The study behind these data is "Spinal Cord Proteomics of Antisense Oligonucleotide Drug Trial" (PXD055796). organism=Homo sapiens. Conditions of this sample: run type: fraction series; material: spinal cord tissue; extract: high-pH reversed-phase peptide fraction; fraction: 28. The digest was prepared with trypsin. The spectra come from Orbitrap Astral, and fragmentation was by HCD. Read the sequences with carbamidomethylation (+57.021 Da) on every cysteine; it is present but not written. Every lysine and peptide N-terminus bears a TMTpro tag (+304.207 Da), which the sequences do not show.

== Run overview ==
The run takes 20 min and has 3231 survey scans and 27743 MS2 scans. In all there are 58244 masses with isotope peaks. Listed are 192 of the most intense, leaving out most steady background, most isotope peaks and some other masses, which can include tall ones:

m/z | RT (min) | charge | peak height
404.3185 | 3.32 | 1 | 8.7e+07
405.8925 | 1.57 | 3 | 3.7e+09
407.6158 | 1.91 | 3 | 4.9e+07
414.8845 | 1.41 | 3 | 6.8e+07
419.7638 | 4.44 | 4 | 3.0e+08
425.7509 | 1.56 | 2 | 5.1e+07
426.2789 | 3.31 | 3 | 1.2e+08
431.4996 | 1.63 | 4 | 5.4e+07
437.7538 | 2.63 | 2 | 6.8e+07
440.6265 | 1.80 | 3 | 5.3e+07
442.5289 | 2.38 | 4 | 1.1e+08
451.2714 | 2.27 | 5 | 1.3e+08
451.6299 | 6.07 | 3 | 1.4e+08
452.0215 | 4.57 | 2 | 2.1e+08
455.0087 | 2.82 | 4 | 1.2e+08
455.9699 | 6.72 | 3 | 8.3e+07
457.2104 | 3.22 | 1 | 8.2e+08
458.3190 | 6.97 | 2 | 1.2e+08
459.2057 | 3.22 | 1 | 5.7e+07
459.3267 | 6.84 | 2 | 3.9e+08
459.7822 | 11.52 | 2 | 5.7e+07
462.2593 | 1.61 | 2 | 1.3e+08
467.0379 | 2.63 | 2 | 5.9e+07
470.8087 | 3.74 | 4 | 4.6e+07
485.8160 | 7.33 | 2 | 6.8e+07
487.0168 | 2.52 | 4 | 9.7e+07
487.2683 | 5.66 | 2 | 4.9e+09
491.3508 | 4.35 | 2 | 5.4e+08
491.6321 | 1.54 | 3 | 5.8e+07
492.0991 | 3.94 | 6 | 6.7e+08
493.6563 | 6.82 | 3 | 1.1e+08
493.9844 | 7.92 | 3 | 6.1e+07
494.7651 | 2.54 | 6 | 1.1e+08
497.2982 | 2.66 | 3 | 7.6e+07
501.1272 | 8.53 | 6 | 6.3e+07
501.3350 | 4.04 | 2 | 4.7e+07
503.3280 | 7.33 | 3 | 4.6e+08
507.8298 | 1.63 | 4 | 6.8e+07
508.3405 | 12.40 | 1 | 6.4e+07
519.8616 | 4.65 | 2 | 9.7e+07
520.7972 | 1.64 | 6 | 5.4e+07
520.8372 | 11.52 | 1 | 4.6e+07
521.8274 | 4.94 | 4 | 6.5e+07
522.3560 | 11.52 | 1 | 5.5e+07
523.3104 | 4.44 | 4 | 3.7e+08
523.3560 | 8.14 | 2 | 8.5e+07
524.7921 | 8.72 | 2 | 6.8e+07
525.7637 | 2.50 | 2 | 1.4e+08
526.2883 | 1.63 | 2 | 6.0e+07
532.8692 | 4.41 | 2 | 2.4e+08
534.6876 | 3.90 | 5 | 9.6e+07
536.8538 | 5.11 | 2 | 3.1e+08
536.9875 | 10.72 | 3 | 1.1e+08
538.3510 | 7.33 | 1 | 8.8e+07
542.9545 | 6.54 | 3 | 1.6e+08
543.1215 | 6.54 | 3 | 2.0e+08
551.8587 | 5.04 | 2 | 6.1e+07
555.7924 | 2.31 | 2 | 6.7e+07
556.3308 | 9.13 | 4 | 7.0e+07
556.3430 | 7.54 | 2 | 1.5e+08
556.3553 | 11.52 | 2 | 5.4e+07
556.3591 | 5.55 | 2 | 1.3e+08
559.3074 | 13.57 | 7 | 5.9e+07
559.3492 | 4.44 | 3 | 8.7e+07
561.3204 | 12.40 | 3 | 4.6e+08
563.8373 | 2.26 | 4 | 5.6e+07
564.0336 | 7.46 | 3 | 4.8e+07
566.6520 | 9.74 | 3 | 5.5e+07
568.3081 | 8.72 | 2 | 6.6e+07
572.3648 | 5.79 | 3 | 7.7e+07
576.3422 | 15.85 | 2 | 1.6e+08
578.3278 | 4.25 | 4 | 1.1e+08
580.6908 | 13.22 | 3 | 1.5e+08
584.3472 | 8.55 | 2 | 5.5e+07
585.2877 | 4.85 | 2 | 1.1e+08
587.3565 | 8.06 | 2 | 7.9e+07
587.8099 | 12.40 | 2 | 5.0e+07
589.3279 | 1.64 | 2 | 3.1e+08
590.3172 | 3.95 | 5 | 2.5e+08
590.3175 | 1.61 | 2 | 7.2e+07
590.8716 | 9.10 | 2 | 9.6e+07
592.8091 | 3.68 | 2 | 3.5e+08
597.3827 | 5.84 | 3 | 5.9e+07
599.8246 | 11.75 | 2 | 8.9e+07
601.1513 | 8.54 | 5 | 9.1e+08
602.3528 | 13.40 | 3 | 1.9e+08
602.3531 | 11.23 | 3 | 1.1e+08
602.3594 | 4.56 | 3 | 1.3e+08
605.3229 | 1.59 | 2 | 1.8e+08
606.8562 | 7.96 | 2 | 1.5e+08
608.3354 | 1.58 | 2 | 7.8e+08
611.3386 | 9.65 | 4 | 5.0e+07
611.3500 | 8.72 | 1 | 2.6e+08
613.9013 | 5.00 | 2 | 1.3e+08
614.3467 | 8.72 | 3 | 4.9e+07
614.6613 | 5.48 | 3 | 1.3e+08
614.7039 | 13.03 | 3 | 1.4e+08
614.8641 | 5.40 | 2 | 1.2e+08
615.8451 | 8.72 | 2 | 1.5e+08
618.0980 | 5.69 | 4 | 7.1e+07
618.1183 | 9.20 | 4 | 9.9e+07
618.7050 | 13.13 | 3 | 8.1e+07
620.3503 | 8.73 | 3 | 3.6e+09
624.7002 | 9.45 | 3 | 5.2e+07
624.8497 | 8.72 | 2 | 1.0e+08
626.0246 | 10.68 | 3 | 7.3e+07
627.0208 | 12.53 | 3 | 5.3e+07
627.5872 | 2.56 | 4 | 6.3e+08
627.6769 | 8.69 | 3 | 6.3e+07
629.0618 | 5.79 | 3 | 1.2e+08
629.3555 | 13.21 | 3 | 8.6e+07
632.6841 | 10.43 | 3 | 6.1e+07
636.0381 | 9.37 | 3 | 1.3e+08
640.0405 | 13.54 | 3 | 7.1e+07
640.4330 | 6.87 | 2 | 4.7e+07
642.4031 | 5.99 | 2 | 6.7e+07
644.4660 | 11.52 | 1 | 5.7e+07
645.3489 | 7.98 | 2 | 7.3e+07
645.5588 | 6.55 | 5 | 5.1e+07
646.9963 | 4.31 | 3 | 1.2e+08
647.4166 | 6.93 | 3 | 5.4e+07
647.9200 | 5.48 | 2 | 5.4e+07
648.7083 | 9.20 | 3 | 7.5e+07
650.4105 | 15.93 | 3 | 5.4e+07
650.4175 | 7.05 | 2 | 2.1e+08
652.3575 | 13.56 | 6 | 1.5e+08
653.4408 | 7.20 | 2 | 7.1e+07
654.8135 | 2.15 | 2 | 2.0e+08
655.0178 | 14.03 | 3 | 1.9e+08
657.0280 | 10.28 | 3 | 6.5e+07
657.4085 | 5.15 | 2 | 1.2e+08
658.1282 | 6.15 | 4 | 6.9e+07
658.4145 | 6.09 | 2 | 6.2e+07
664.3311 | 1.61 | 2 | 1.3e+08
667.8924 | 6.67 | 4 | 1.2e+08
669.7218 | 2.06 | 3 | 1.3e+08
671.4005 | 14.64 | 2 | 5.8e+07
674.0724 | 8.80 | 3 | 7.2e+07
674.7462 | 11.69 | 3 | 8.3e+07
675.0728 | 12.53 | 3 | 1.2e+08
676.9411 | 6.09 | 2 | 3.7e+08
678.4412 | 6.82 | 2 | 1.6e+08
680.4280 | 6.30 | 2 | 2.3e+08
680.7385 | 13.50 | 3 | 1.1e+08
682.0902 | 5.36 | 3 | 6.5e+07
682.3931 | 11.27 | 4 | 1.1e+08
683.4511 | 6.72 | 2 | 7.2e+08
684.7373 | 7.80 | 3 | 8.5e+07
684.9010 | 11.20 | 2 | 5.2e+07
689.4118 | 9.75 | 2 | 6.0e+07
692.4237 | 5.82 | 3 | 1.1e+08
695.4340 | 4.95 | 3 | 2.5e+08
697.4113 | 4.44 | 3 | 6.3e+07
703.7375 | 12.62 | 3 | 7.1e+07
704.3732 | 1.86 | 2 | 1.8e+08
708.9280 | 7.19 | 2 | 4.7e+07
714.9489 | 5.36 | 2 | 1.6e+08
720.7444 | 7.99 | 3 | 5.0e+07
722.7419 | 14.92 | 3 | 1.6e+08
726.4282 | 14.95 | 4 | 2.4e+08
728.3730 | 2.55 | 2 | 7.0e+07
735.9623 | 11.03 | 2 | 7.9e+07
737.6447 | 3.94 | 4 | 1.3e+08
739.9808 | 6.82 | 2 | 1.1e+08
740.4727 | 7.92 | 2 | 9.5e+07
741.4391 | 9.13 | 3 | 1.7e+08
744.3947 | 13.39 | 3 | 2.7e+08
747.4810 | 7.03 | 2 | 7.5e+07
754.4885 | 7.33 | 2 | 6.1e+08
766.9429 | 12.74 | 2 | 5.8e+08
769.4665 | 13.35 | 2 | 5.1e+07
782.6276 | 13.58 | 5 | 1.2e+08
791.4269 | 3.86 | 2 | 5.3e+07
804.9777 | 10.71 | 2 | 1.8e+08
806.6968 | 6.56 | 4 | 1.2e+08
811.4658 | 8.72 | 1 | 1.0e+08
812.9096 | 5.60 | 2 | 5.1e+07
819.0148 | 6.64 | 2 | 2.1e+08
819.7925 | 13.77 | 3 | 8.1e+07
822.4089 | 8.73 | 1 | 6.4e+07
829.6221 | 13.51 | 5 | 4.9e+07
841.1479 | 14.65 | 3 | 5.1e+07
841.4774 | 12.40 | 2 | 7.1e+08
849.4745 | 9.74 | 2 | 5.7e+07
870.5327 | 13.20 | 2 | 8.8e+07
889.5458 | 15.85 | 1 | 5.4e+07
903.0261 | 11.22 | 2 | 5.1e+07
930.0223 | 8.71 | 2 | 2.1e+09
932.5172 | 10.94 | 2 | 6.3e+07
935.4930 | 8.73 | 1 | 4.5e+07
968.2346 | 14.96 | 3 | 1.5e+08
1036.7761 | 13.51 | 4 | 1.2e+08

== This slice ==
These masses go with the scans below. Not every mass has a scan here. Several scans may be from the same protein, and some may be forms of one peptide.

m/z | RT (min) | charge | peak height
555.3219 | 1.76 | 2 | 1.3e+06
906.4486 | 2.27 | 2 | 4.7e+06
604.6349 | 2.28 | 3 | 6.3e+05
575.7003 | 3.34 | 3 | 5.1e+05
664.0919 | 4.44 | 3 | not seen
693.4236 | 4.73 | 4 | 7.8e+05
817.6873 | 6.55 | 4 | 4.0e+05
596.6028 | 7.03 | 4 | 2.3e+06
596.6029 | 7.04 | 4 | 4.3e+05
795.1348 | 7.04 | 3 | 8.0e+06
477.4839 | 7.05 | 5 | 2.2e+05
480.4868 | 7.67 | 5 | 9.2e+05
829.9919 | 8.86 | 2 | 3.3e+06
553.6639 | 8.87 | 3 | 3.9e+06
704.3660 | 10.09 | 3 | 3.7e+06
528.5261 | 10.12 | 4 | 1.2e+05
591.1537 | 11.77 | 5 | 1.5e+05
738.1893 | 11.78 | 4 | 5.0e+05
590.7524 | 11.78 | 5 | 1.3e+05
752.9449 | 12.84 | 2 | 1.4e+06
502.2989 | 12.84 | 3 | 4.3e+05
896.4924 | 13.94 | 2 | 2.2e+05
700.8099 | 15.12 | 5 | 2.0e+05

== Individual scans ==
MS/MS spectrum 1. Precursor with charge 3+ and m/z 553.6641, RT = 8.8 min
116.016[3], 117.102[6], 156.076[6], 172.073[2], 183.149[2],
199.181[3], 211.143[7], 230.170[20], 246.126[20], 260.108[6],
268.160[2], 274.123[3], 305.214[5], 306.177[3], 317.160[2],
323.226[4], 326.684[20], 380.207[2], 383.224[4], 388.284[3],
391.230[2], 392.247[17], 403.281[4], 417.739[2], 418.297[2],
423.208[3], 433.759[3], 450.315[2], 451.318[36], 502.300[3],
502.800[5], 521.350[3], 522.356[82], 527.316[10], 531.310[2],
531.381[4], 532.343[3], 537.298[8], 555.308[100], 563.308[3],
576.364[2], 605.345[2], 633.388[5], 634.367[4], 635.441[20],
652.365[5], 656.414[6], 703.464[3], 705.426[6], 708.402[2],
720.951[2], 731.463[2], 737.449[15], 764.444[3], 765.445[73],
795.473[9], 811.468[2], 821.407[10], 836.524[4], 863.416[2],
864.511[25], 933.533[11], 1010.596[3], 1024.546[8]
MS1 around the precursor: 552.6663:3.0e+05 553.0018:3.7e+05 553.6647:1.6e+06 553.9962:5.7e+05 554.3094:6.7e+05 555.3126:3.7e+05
Peaks accounted for: [(451.32, "y1 +K"), (522.36, "y2 +A"), (635.44, "y3 +I"), (795.47, "y4 +C"), (634.37, "y8++"), (392.25, "b1 +S"), (555.31, "b2 +Y"), (652.37, "b3 +P"), (765.45, "b4 +L"), (864.51, "b5 +V"), (1024.55, "b6 +C"), (537.30, "b2-H2O"), (527.32, "a2"), (737.45, "a4"), (836.52, "a5"), (183.15, "int. PL-CO"), (211.14, "int. PL"), (246.13, "int. CI-CO"), (260.11, "int. VC"), (274.12, "int. CI"), (305.21, "whole tag")]
Best match: SYPLVCIAK (prob. 0.99)

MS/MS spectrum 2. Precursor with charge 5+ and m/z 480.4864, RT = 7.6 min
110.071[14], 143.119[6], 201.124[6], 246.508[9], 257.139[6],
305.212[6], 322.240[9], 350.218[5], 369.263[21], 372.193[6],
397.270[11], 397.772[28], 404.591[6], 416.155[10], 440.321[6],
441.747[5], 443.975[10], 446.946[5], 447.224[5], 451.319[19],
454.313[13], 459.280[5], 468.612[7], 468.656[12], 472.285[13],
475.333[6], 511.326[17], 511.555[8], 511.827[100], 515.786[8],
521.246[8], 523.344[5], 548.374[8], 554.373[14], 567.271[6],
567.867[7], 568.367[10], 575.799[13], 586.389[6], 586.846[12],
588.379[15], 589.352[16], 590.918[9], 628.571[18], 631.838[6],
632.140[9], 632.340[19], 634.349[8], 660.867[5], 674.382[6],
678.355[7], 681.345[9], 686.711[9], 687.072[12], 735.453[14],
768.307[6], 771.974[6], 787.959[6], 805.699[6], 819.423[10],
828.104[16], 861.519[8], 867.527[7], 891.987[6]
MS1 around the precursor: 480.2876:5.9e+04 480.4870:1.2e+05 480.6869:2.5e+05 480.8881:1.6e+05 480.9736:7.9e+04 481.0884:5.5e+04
Peaks accounted for: [(451.32, "y1 +K"), (588.38, "y2 +H"), (735.45, "y3 +F"), (575.80, "y6++ +DYH"), (632.34, "y7++ +L"), (369.26, "b1++ +K"), (397.77, "b2++ +G"), (454.31, "b3++ +I"), (511.83, "b4++ +D"), (568.37, "b5++ +I"), (416.16, "int. DYH"), (110.07, "imm H"), (305.21, "whole tag")]
Best match: KGIDILDYHFHK (prob. 0.99)

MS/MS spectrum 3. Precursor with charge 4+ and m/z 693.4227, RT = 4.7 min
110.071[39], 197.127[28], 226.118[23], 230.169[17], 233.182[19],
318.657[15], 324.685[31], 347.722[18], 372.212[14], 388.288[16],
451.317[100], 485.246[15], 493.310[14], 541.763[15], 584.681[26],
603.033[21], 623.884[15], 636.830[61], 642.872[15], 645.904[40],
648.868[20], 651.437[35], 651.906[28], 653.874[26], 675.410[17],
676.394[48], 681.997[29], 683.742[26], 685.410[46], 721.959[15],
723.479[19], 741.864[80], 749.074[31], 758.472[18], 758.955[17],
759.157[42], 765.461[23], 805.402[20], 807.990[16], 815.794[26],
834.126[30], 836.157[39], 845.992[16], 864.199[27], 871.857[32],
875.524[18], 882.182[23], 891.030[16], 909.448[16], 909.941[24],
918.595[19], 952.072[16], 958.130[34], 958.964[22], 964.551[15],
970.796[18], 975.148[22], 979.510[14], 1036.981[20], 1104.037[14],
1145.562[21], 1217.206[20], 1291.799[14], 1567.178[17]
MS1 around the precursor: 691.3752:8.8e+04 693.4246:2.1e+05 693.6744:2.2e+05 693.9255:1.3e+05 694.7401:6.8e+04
Peaks accounted for: [(451.32, "y1 +K"), (651.44, "y3 +TV"), (918.60, "y6 +PVA"), (645.90, "b6++"), (758.47, "b8++ +PQ"), (807.99, "b9++ +V"), (584.68, "b10+++ +H"), (683.74, "b13+++ +TPV"), (110.07, "imm H")]
Best match: SQQPLKPQVHTPVATVK (prob. 0.99)

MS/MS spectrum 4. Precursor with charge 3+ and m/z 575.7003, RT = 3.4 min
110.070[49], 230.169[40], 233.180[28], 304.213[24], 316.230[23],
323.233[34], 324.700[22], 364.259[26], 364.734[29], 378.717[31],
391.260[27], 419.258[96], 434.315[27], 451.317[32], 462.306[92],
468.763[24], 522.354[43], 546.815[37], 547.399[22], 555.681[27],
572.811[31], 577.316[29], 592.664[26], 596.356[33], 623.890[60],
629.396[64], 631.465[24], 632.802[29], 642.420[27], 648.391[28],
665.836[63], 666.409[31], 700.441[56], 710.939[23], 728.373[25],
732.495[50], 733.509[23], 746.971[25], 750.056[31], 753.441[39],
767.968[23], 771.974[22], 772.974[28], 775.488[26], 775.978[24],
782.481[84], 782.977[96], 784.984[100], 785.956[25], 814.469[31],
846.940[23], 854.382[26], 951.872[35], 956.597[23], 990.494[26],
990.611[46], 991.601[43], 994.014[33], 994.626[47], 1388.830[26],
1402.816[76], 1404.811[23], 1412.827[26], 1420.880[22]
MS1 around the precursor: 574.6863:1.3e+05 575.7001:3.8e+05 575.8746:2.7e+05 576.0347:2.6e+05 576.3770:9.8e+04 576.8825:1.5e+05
Peaks accounted for: [(451.32, "y1 +K"), (666.41, "y4 +GGT"), (753.44, "y5 +S"), (648.39, "y4-H2O"), (324.70, "y4-H2O++"), (468.76, "y7-NH3++"), (623.89, "y10-H2O++"), (642.42, "b3-NH3"), (631.47, "a3")]
Best match: RVVLVTSGGTK (prob. 0.90)

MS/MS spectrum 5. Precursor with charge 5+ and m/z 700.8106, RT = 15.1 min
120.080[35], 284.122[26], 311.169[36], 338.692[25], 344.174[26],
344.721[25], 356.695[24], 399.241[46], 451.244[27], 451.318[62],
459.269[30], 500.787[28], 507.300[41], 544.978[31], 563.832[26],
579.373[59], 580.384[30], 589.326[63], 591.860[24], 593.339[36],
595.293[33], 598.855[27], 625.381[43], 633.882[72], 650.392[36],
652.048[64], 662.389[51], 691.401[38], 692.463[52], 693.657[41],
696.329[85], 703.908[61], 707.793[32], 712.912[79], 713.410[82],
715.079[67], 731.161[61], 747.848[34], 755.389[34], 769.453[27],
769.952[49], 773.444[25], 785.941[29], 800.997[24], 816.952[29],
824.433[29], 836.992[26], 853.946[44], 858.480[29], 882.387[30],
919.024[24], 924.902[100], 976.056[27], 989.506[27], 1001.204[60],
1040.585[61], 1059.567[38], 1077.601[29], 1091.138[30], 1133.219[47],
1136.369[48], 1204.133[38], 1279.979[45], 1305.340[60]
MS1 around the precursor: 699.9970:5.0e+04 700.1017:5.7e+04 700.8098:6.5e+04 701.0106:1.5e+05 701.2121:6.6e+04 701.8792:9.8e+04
Peaks accounted for: [(451.32, "y1 +K"), (579.37, "y2 +Q"), (692.46, "y3 +L"), (633.88, "b6++"), (662.39, "b7++ +G"), (712.91, "b8++ +T"), (769.45, "b9++ +L"), (919.02, "b12++ +EAV"), (703.91, "b8-H2O++"), (713.41, "b8++ isotope"), (769.95, "b9++ isotope")]
Best match: TKEEVAGTLEAVQTIQSITQALQK selected as M+1 (prob. 0.90)

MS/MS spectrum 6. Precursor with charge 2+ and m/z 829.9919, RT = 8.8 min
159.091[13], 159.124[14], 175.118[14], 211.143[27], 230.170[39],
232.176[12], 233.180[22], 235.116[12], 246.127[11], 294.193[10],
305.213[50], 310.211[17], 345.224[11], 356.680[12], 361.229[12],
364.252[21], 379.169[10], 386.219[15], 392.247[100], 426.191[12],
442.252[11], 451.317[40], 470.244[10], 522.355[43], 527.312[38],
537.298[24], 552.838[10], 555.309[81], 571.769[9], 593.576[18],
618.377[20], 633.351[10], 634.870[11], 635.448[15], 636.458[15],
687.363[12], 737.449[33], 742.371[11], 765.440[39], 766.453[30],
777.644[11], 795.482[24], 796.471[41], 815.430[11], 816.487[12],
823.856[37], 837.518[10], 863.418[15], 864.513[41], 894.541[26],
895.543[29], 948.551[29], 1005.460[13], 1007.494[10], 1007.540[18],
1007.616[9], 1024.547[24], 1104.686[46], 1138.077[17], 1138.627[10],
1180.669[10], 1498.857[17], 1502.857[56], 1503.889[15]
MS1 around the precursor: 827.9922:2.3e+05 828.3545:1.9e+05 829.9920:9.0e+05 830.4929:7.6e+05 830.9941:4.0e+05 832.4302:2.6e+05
Same neutral mass as scan 1, at another charge and at about the same time. Recurring here: scan 1's b2, b4, b5, b6, y1, y2, y3 and y4.
Peaks accounted for: [(451.32, "y1 +K"), (522.36, "y2 +A"), (635.45, "y3 +I"), (795.48, "y4 +C"), (894.54, "y5 +V"), (1007.62, "y6 +L"), (1104.69, "y7 +P"), (552.84, "y7++"), (392.25, "b1 +S"), (555.31, "b2 +Y"), (765.44, "b4 +PL"), (864.51, "b5 +V"), (1024.55, "b6 +C"), (537.30, "b2-H2O"), (364.25, "a1"), (527.31, "a2"), (737.45, "a4"), (211.14, "int. PL"), (310.21, "int. PLV"), (470.24, "int. PLVC"), (305.21, "whole tag"), (895.54, "y5 isotope")]
Best match: SYPLVCIAK (prob. 0.99)

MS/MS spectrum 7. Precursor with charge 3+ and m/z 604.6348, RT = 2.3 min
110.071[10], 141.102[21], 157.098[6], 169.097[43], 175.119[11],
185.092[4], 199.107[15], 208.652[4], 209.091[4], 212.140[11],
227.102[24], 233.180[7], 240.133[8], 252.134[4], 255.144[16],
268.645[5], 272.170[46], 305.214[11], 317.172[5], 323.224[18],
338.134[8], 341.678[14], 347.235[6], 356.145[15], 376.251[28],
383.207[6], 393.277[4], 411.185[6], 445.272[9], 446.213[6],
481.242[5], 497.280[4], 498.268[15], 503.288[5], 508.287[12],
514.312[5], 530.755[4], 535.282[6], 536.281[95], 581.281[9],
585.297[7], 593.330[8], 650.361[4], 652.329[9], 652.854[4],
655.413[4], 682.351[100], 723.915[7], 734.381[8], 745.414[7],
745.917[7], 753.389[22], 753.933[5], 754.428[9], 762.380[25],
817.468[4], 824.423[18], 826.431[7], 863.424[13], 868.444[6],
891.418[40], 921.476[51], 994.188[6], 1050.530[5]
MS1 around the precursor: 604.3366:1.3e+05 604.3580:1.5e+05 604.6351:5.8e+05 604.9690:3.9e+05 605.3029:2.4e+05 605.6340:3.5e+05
Peaks accounted for: [(175.12, "y1 +R"), (272.17, "y2 +P"), (498.27, "y4 +PE"), (585.30, "y5 +S"), (682.35, "y6 +P"), (341.68, "y6++"), (753.39, "y7 +A"), (824.42, "y8 +A"), (921.48, "y9 +P"), (1050.53, "y10 +E"), (376.25, "b1 +A"), (536.28, "b2 +C"), (762.38, "b4 +PE"), (891.42, "b5 +E"), (255.14, "y2-NH3"), (383.21, "y3-H2O"), (481.24, "y4-NH3"), (581.28, "y11-H2O++"), (508.29, "a2"), (734.38, "a4"), (863.42, "a5"), (141.10, "int. PA-CO"), (157.10, "int. PS-CO"), (169.10, "int. PA"), (185.09, "int. PS"), (199.11, "int. PE-CO"), (209.09, "int. PE-H2O"), (227.10, "int. PE"), (240.13, "int. PAA"), (338.13, "int. PEE-H2O"), (356.15, "int. PEE"), (411.19, "int. PSPE"), (305.21, "whole tag")]
Best match: ACPEEPAAPSPEPR (prob. 0.99)

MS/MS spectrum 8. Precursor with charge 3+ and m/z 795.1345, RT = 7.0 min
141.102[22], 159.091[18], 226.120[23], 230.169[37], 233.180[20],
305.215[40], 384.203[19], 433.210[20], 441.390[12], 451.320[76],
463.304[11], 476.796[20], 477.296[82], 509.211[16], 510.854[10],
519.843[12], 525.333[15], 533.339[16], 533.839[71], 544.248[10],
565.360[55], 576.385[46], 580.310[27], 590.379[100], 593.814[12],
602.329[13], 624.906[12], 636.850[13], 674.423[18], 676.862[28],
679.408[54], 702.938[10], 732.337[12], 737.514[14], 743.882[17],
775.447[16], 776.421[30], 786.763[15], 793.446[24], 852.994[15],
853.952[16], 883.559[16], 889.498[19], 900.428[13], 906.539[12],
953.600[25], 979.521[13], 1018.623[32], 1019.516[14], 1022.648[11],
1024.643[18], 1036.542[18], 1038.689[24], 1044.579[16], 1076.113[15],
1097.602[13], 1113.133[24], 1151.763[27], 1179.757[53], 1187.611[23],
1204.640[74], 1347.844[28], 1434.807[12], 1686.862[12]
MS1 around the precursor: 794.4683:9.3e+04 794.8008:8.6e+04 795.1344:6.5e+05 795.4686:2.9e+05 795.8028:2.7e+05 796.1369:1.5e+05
Peaks accounted for: [(451.32, "y1 +K"), (565.36, "y2 +N"), (679.41, "y3 +N"), (793.45, "y4 +N"), (979.52, "y5 +W"), (1036.54, "y6 +G"), (1204.64, "y8 +PA"), (737.51, "b1 +K"), (953.60, "b3 +SE"), (477.30, "b3++"), (533.84, "b4++ +L"), (1179.76, "b5 +L"), (590.38, "b5++"), (1347.84, "b7 +PA"), (674.42, "b7++"), (702.94, "b8++ +G"), (852.99, "b10++ +WN"), (776.42, "y4-NH3"), (1019.52, "y6-NH3"), (1187.61, "y8-NH3"), (525.33, "b4-NH3++"), (1151.76, "a5"), (226.12, "int. PAG"), (159.09, "imm W"), (305.22, "whole tag")]
Best match: KSELLPAGWNNNK (prob. 0.99)

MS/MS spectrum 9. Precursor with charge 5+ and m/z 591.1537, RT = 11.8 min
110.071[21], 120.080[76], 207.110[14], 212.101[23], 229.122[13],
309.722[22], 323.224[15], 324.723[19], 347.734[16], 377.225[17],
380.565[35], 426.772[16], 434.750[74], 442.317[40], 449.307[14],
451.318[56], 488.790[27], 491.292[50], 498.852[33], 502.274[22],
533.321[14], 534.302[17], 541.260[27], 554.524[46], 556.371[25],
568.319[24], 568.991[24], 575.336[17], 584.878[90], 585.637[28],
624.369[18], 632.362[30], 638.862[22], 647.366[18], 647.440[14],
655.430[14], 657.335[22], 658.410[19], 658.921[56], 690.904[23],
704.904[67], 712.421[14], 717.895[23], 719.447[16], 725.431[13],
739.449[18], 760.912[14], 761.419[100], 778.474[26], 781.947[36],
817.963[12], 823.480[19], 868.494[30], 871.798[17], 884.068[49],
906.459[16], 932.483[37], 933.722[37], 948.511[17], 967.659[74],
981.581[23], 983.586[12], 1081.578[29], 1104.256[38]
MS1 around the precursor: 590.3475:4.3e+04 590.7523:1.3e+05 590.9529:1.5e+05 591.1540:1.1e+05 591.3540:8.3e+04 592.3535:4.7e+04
Peaks accounted for: [(451.32, "y1 +K"), (442.32, "y2++ +K"), (498.85, "y3++ +L"), (556.37, "y4++ +D"), (584.88, "y5++ +G"), (658.41, "y6++ +F"), (868.49, "b7"), (434.75, "b7++"), (981.58, "b8 +L"), (491.29, "b8++"), (575.34, "b10++ +PA"), (647.37, "b12++ +SG"), (761.42, "b14++ +LD"), (817.96, "b15++ +I"), (541.26, "int. PASGLD"), (110.07, "imm H"), (120.08, "imm F")]
Best match: AGAVGAHLPASGLDIFGDLKK selected as M+2 (prob. 0.99)

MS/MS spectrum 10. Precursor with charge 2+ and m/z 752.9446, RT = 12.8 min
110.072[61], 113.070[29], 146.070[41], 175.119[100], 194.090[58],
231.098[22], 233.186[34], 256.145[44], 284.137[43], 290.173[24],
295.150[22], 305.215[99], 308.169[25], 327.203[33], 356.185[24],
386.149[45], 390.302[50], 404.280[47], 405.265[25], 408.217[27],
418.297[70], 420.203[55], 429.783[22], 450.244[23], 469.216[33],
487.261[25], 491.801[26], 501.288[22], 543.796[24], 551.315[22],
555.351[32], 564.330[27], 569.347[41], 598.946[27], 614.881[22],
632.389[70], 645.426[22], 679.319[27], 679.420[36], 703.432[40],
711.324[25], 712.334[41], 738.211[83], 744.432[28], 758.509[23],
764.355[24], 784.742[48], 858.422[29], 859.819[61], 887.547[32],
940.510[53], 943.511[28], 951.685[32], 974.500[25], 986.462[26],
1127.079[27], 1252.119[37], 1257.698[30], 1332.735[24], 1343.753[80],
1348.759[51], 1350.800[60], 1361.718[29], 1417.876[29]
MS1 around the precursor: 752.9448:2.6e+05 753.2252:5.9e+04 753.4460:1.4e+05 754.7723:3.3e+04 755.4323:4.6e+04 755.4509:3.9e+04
Peaks accounted for: [(175.12, "y1 +R"), (420.20, "y3 +MN"), (974.50, "y8"), (418.30, "b1 +I"), (645.43, "b3 +IN"), (758.51, "b4 +I"), (390.30, "a1"), (744.43, "precursor-NH3++"), (305.22, "whole tag")]
Best match: IINIVEVMNR (prob. 0.98)

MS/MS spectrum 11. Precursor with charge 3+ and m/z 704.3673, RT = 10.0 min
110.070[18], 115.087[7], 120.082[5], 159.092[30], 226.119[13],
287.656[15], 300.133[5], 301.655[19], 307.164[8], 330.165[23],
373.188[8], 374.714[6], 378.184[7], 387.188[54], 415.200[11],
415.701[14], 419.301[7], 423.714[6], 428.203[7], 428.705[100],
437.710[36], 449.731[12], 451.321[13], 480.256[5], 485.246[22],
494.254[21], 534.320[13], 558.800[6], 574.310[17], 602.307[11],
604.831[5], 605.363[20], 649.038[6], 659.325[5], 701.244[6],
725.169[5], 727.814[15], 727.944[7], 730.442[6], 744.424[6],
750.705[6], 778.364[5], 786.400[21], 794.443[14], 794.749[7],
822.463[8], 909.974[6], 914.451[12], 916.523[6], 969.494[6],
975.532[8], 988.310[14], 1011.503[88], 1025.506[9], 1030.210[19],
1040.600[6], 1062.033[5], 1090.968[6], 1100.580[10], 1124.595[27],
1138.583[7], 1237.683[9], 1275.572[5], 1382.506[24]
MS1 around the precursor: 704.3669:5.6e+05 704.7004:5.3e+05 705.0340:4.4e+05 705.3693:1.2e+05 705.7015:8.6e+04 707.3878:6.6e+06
Peaks accounted for: [(786.40, "y6"), (914.45, "y7 +Q"), (1011.50, "y8 +P"), (1124.60, "y9 +L"), (1237.68, "y10 +L"), (602.31, "b2 +CH"), (301.66, "b2++"), (659.33, "b3 +G"), (330.17, "b3++"), (387.19, "b4++ +N"), (437.71, "b5++ +T"), (494.25, "b6++ +L"), (1100.58, "b7 +L"), (378.18, "b4-H2O++"), (428.71, "b5-H2O++"), (969.49, "b6-H2O"), (485.25, "b6-H2O++"), (574.31, "a2"), (226.12, "int. PQ"), (373.19, "int. PQF"), (110.07, "imm H"), (120.08, "imm F")]
Best match: CHGNTLLPQFLGMYR (prob. 0.99)

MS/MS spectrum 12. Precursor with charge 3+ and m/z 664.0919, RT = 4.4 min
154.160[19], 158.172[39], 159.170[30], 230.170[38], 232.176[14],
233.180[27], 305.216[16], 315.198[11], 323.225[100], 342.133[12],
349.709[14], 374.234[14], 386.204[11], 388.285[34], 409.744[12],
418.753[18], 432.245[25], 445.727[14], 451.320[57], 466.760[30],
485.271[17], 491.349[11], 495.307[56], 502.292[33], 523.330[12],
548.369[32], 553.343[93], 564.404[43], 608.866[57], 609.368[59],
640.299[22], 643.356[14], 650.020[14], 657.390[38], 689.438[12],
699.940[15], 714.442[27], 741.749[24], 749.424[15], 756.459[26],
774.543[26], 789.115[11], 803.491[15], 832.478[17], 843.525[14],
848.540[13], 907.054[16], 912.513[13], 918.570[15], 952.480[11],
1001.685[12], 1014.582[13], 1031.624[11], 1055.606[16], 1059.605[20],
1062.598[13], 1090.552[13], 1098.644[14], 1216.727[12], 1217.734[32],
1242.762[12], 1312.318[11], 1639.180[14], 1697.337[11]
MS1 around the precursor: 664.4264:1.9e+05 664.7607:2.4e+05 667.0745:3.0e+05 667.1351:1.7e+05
Peaks accounted for: [(451.32, "y1 +K"), (564.40, "y2 +I"), (774.54, "y4 +PL"), (1001.69, "y6 +LN"), (495.31, "b3++ +KHD"), (1216.73, "b5 +LN"), (608.87, "b5++"), (657.39, "b6++ +P"), (305.22, "whole tag"), (609.37, "b5++ isotope")]
Best match: KHDLNPLIK (prob. 0.99)

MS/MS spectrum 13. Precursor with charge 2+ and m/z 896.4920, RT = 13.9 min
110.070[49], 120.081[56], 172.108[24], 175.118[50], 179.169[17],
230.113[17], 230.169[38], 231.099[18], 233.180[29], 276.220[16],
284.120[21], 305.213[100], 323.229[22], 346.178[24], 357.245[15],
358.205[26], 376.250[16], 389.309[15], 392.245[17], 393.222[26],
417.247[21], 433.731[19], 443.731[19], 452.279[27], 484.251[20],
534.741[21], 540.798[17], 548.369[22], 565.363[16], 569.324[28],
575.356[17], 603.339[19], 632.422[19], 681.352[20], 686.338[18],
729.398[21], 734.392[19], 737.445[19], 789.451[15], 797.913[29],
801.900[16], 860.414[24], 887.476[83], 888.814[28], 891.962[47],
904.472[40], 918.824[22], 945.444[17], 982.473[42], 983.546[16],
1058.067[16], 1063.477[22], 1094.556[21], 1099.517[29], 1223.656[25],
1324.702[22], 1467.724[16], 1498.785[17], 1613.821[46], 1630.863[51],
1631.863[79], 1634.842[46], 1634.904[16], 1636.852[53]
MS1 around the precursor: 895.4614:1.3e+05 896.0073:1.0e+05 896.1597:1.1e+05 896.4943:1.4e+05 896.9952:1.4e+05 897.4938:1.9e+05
Peaks accounted for: [(175.12, "y1 +R"), (575.36, "y5"), (1223.66, "y11"), (1324.70, "y12 +T"), (569.32, "b2 +YT"), (983.55, "b6"), (358.21, "y3-NH3"), (603.34, "y11-H2O++"), (887.48, "precursor-H2O++"), (120.08, "imm F"), (305.21, "whole tag")]
Best match: YTVVESFSSLLSR (prob. 0.90)

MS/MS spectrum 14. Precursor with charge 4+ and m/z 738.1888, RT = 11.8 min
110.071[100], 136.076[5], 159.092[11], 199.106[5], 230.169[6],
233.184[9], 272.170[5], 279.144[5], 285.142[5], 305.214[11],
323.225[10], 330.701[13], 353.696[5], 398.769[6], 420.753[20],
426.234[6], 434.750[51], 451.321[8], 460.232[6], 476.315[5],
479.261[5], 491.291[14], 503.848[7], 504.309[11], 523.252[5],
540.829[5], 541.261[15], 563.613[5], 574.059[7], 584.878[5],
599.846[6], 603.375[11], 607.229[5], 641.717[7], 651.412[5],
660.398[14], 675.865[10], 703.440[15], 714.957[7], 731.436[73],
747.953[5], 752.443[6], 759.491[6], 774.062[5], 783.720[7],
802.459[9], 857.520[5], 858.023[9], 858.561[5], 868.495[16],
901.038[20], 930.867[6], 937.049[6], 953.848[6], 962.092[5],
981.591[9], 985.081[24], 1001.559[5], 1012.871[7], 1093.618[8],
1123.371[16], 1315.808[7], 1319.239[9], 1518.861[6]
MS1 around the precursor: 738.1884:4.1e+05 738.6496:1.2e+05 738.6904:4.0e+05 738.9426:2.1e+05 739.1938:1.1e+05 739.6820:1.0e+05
Peaks accounted for: [(451.32, "y1 +K"), (584.88, "y5++"), (1315.81, "y6 +F"), (714.96, "y7++ +I"), (857.52, "y10++ +GLD"), (901.04, "y11++ +S"), (985.08, "y13++ +PA"), (504.31, "b3 +AGA"), (603.38, "b4 +V"), (660.40, "b5 +G"), (731.44, "b6 +A"), (868.50, "b7 +H"), (434.75, "b7++"), (491.29, "b8++ +L"), (476.32, "a3"), (703.44, "a6"), (426.23, "int. PASGL"), (541.26, "int. PASGLD"), (110.07, "imm H"), (305.21, "whole tag"), (858.02, "y10++ isotope")]
Best match: AGAVGAHLPASGLDIFGDLKK (prob. 0.99)

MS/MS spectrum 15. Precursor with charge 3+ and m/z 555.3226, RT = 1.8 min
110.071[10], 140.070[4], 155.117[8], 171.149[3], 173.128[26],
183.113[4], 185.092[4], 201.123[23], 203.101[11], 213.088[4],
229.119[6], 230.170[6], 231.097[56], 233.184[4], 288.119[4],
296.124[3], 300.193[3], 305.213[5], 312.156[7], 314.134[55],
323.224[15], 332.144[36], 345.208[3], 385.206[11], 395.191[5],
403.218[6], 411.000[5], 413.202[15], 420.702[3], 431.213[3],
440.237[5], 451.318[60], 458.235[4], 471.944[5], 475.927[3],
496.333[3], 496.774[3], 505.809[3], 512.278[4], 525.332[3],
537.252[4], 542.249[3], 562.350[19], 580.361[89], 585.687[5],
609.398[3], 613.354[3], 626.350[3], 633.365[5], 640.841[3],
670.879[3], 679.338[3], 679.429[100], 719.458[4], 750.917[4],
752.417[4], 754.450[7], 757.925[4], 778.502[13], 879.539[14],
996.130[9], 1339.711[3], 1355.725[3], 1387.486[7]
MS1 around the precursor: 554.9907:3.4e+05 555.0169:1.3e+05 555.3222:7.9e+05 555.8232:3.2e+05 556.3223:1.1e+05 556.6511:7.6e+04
Peaks accounted for: no ion series assigned
Best match: unassigned

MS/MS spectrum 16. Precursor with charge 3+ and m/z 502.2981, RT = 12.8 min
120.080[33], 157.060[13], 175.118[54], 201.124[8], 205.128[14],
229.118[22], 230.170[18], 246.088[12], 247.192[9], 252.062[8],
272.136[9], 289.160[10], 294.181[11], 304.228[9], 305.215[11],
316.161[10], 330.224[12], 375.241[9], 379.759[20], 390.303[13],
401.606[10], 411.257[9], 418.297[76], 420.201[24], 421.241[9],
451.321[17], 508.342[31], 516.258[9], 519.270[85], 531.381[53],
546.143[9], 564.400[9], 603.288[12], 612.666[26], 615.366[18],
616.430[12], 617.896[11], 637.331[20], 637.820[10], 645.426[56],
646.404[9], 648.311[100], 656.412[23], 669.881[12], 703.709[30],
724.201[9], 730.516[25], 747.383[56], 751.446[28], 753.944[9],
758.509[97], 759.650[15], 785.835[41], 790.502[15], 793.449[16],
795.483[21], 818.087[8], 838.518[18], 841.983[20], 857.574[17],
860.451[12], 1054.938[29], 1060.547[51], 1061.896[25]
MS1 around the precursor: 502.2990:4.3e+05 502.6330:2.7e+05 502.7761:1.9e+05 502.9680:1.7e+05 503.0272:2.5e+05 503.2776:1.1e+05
Same neutral mass as scan 10, at another charge and at about the same time. Shared peaks include scan 10's b1, b3, b4, y1 and y3.
Peaks accounted for: [(175.12, "y1 +R"), (289.16, "y2 +N"), (420.20, "y3 +M"), (519.27, "y4 +V"), (648.31, "y5 +E"), (747.38, "y6 +V"), (418.30, "b1 +I"), (531.38, "b2 +I"), (645.43, "b3 +N"), (758.51, "b4 +I"), (857.57, "b5 +V"), (272.14, "y2-NH3"), (390.30, "a1"), (730.52, "a4"), (201.12, "int. VE-CO"), (229.12, "int. VE"), (246.09, "int. MN"), (305.22, "whole tag")]
Best match: IINIVEVMNR (prob. 0.99)

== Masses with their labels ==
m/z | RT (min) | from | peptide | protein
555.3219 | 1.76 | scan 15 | not assigned | -
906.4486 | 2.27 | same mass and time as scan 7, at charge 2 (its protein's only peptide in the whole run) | ACPEEPAAPSPEPR | KBTBD11 (rests on one peptide)
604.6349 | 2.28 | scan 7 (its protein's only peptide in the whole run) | ACPEEPAAPSPEPR | KBTBD11 (rests on one peptide)
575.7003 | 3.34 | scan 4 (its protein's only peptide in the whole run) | RVVLVTSGGTK | PPCS (rests on one peptide)
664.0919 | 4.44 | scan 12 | KHDLNPLIK | IGF2R
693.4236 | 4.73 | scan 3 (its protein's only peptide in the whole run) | SQQPLKPQVHTPVATVK | SCYL2 (rests on one peptide)
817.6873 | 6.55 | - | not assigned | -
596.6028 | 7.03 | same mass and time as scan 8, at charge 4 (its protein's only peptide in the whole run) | KSELLPAGWNNNK | PSMF1 (rests on one peptide)
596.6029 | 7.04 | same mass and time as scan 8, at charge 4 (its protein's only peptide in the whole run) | KSELLPAGWNNNK | PSMF1 (rests on one peptide)
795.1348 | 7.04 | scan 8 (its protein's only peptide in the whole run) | KSELLPAGWNNNK | PSMF1 (rests on one peptide)
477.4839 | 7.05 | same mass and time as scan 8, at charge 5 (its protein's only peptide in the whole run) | KSELLPAGWNNNK | PSMF1 (rests on one peptide)
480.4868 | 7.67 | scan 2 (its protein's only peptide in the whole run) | KGIDILDYHFHK | STON1 (rests on one peptide)
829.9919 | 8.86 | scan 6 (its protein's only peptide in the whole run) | SYPLVCIAK | CES1 (rests on one peptide)
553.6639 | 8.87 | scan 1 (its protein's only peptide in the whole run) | SYPLVCIAK | CES1 (rests on one peptide)
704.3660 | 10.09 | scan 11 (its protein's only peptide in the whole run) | CHGNTLLPQFLGMYR | PIP4K2C (or a close relative) (rests on one peptide)
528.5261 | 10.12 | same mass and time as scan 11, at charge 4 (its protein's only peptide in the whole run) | CHGNTLLPQFLGMYR | PIP4K2C (or a close relative) (rests on one peptide)
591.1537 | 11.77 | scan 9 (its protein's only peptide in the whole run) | AGAVGAHLPASGLDIFGDLKK selected as M+2 | SEC11C (rests on one peptide)
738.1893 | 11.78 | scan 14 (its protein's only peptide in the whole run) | AGAVGAHLPASGLDIFGDLKK | SEC11C (rests on one peptide)
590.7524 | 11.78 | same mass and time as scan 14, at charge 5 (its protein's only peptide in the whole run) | AGAVGAHLPASGLDIFGDLKK | SEC11C (rests on one peptide)
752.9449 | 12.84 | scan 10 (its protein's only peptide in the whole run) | IINIVEVMNR | ATG101 (rests on one peptide)
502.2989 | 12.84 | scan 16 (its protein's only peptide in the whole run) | IINIVEVMNR | ATG101 (rests on one peptide)
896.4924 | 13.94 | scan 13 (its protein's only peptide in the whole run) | YTVVESFSSLLSR | TTC39B (rests on one peptide)
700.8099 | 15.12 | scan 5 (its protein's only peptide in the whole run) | TKEEVAGTLEAVQTIQSITQALQK selected as M+1 | FCHO2 (rests on one peptide)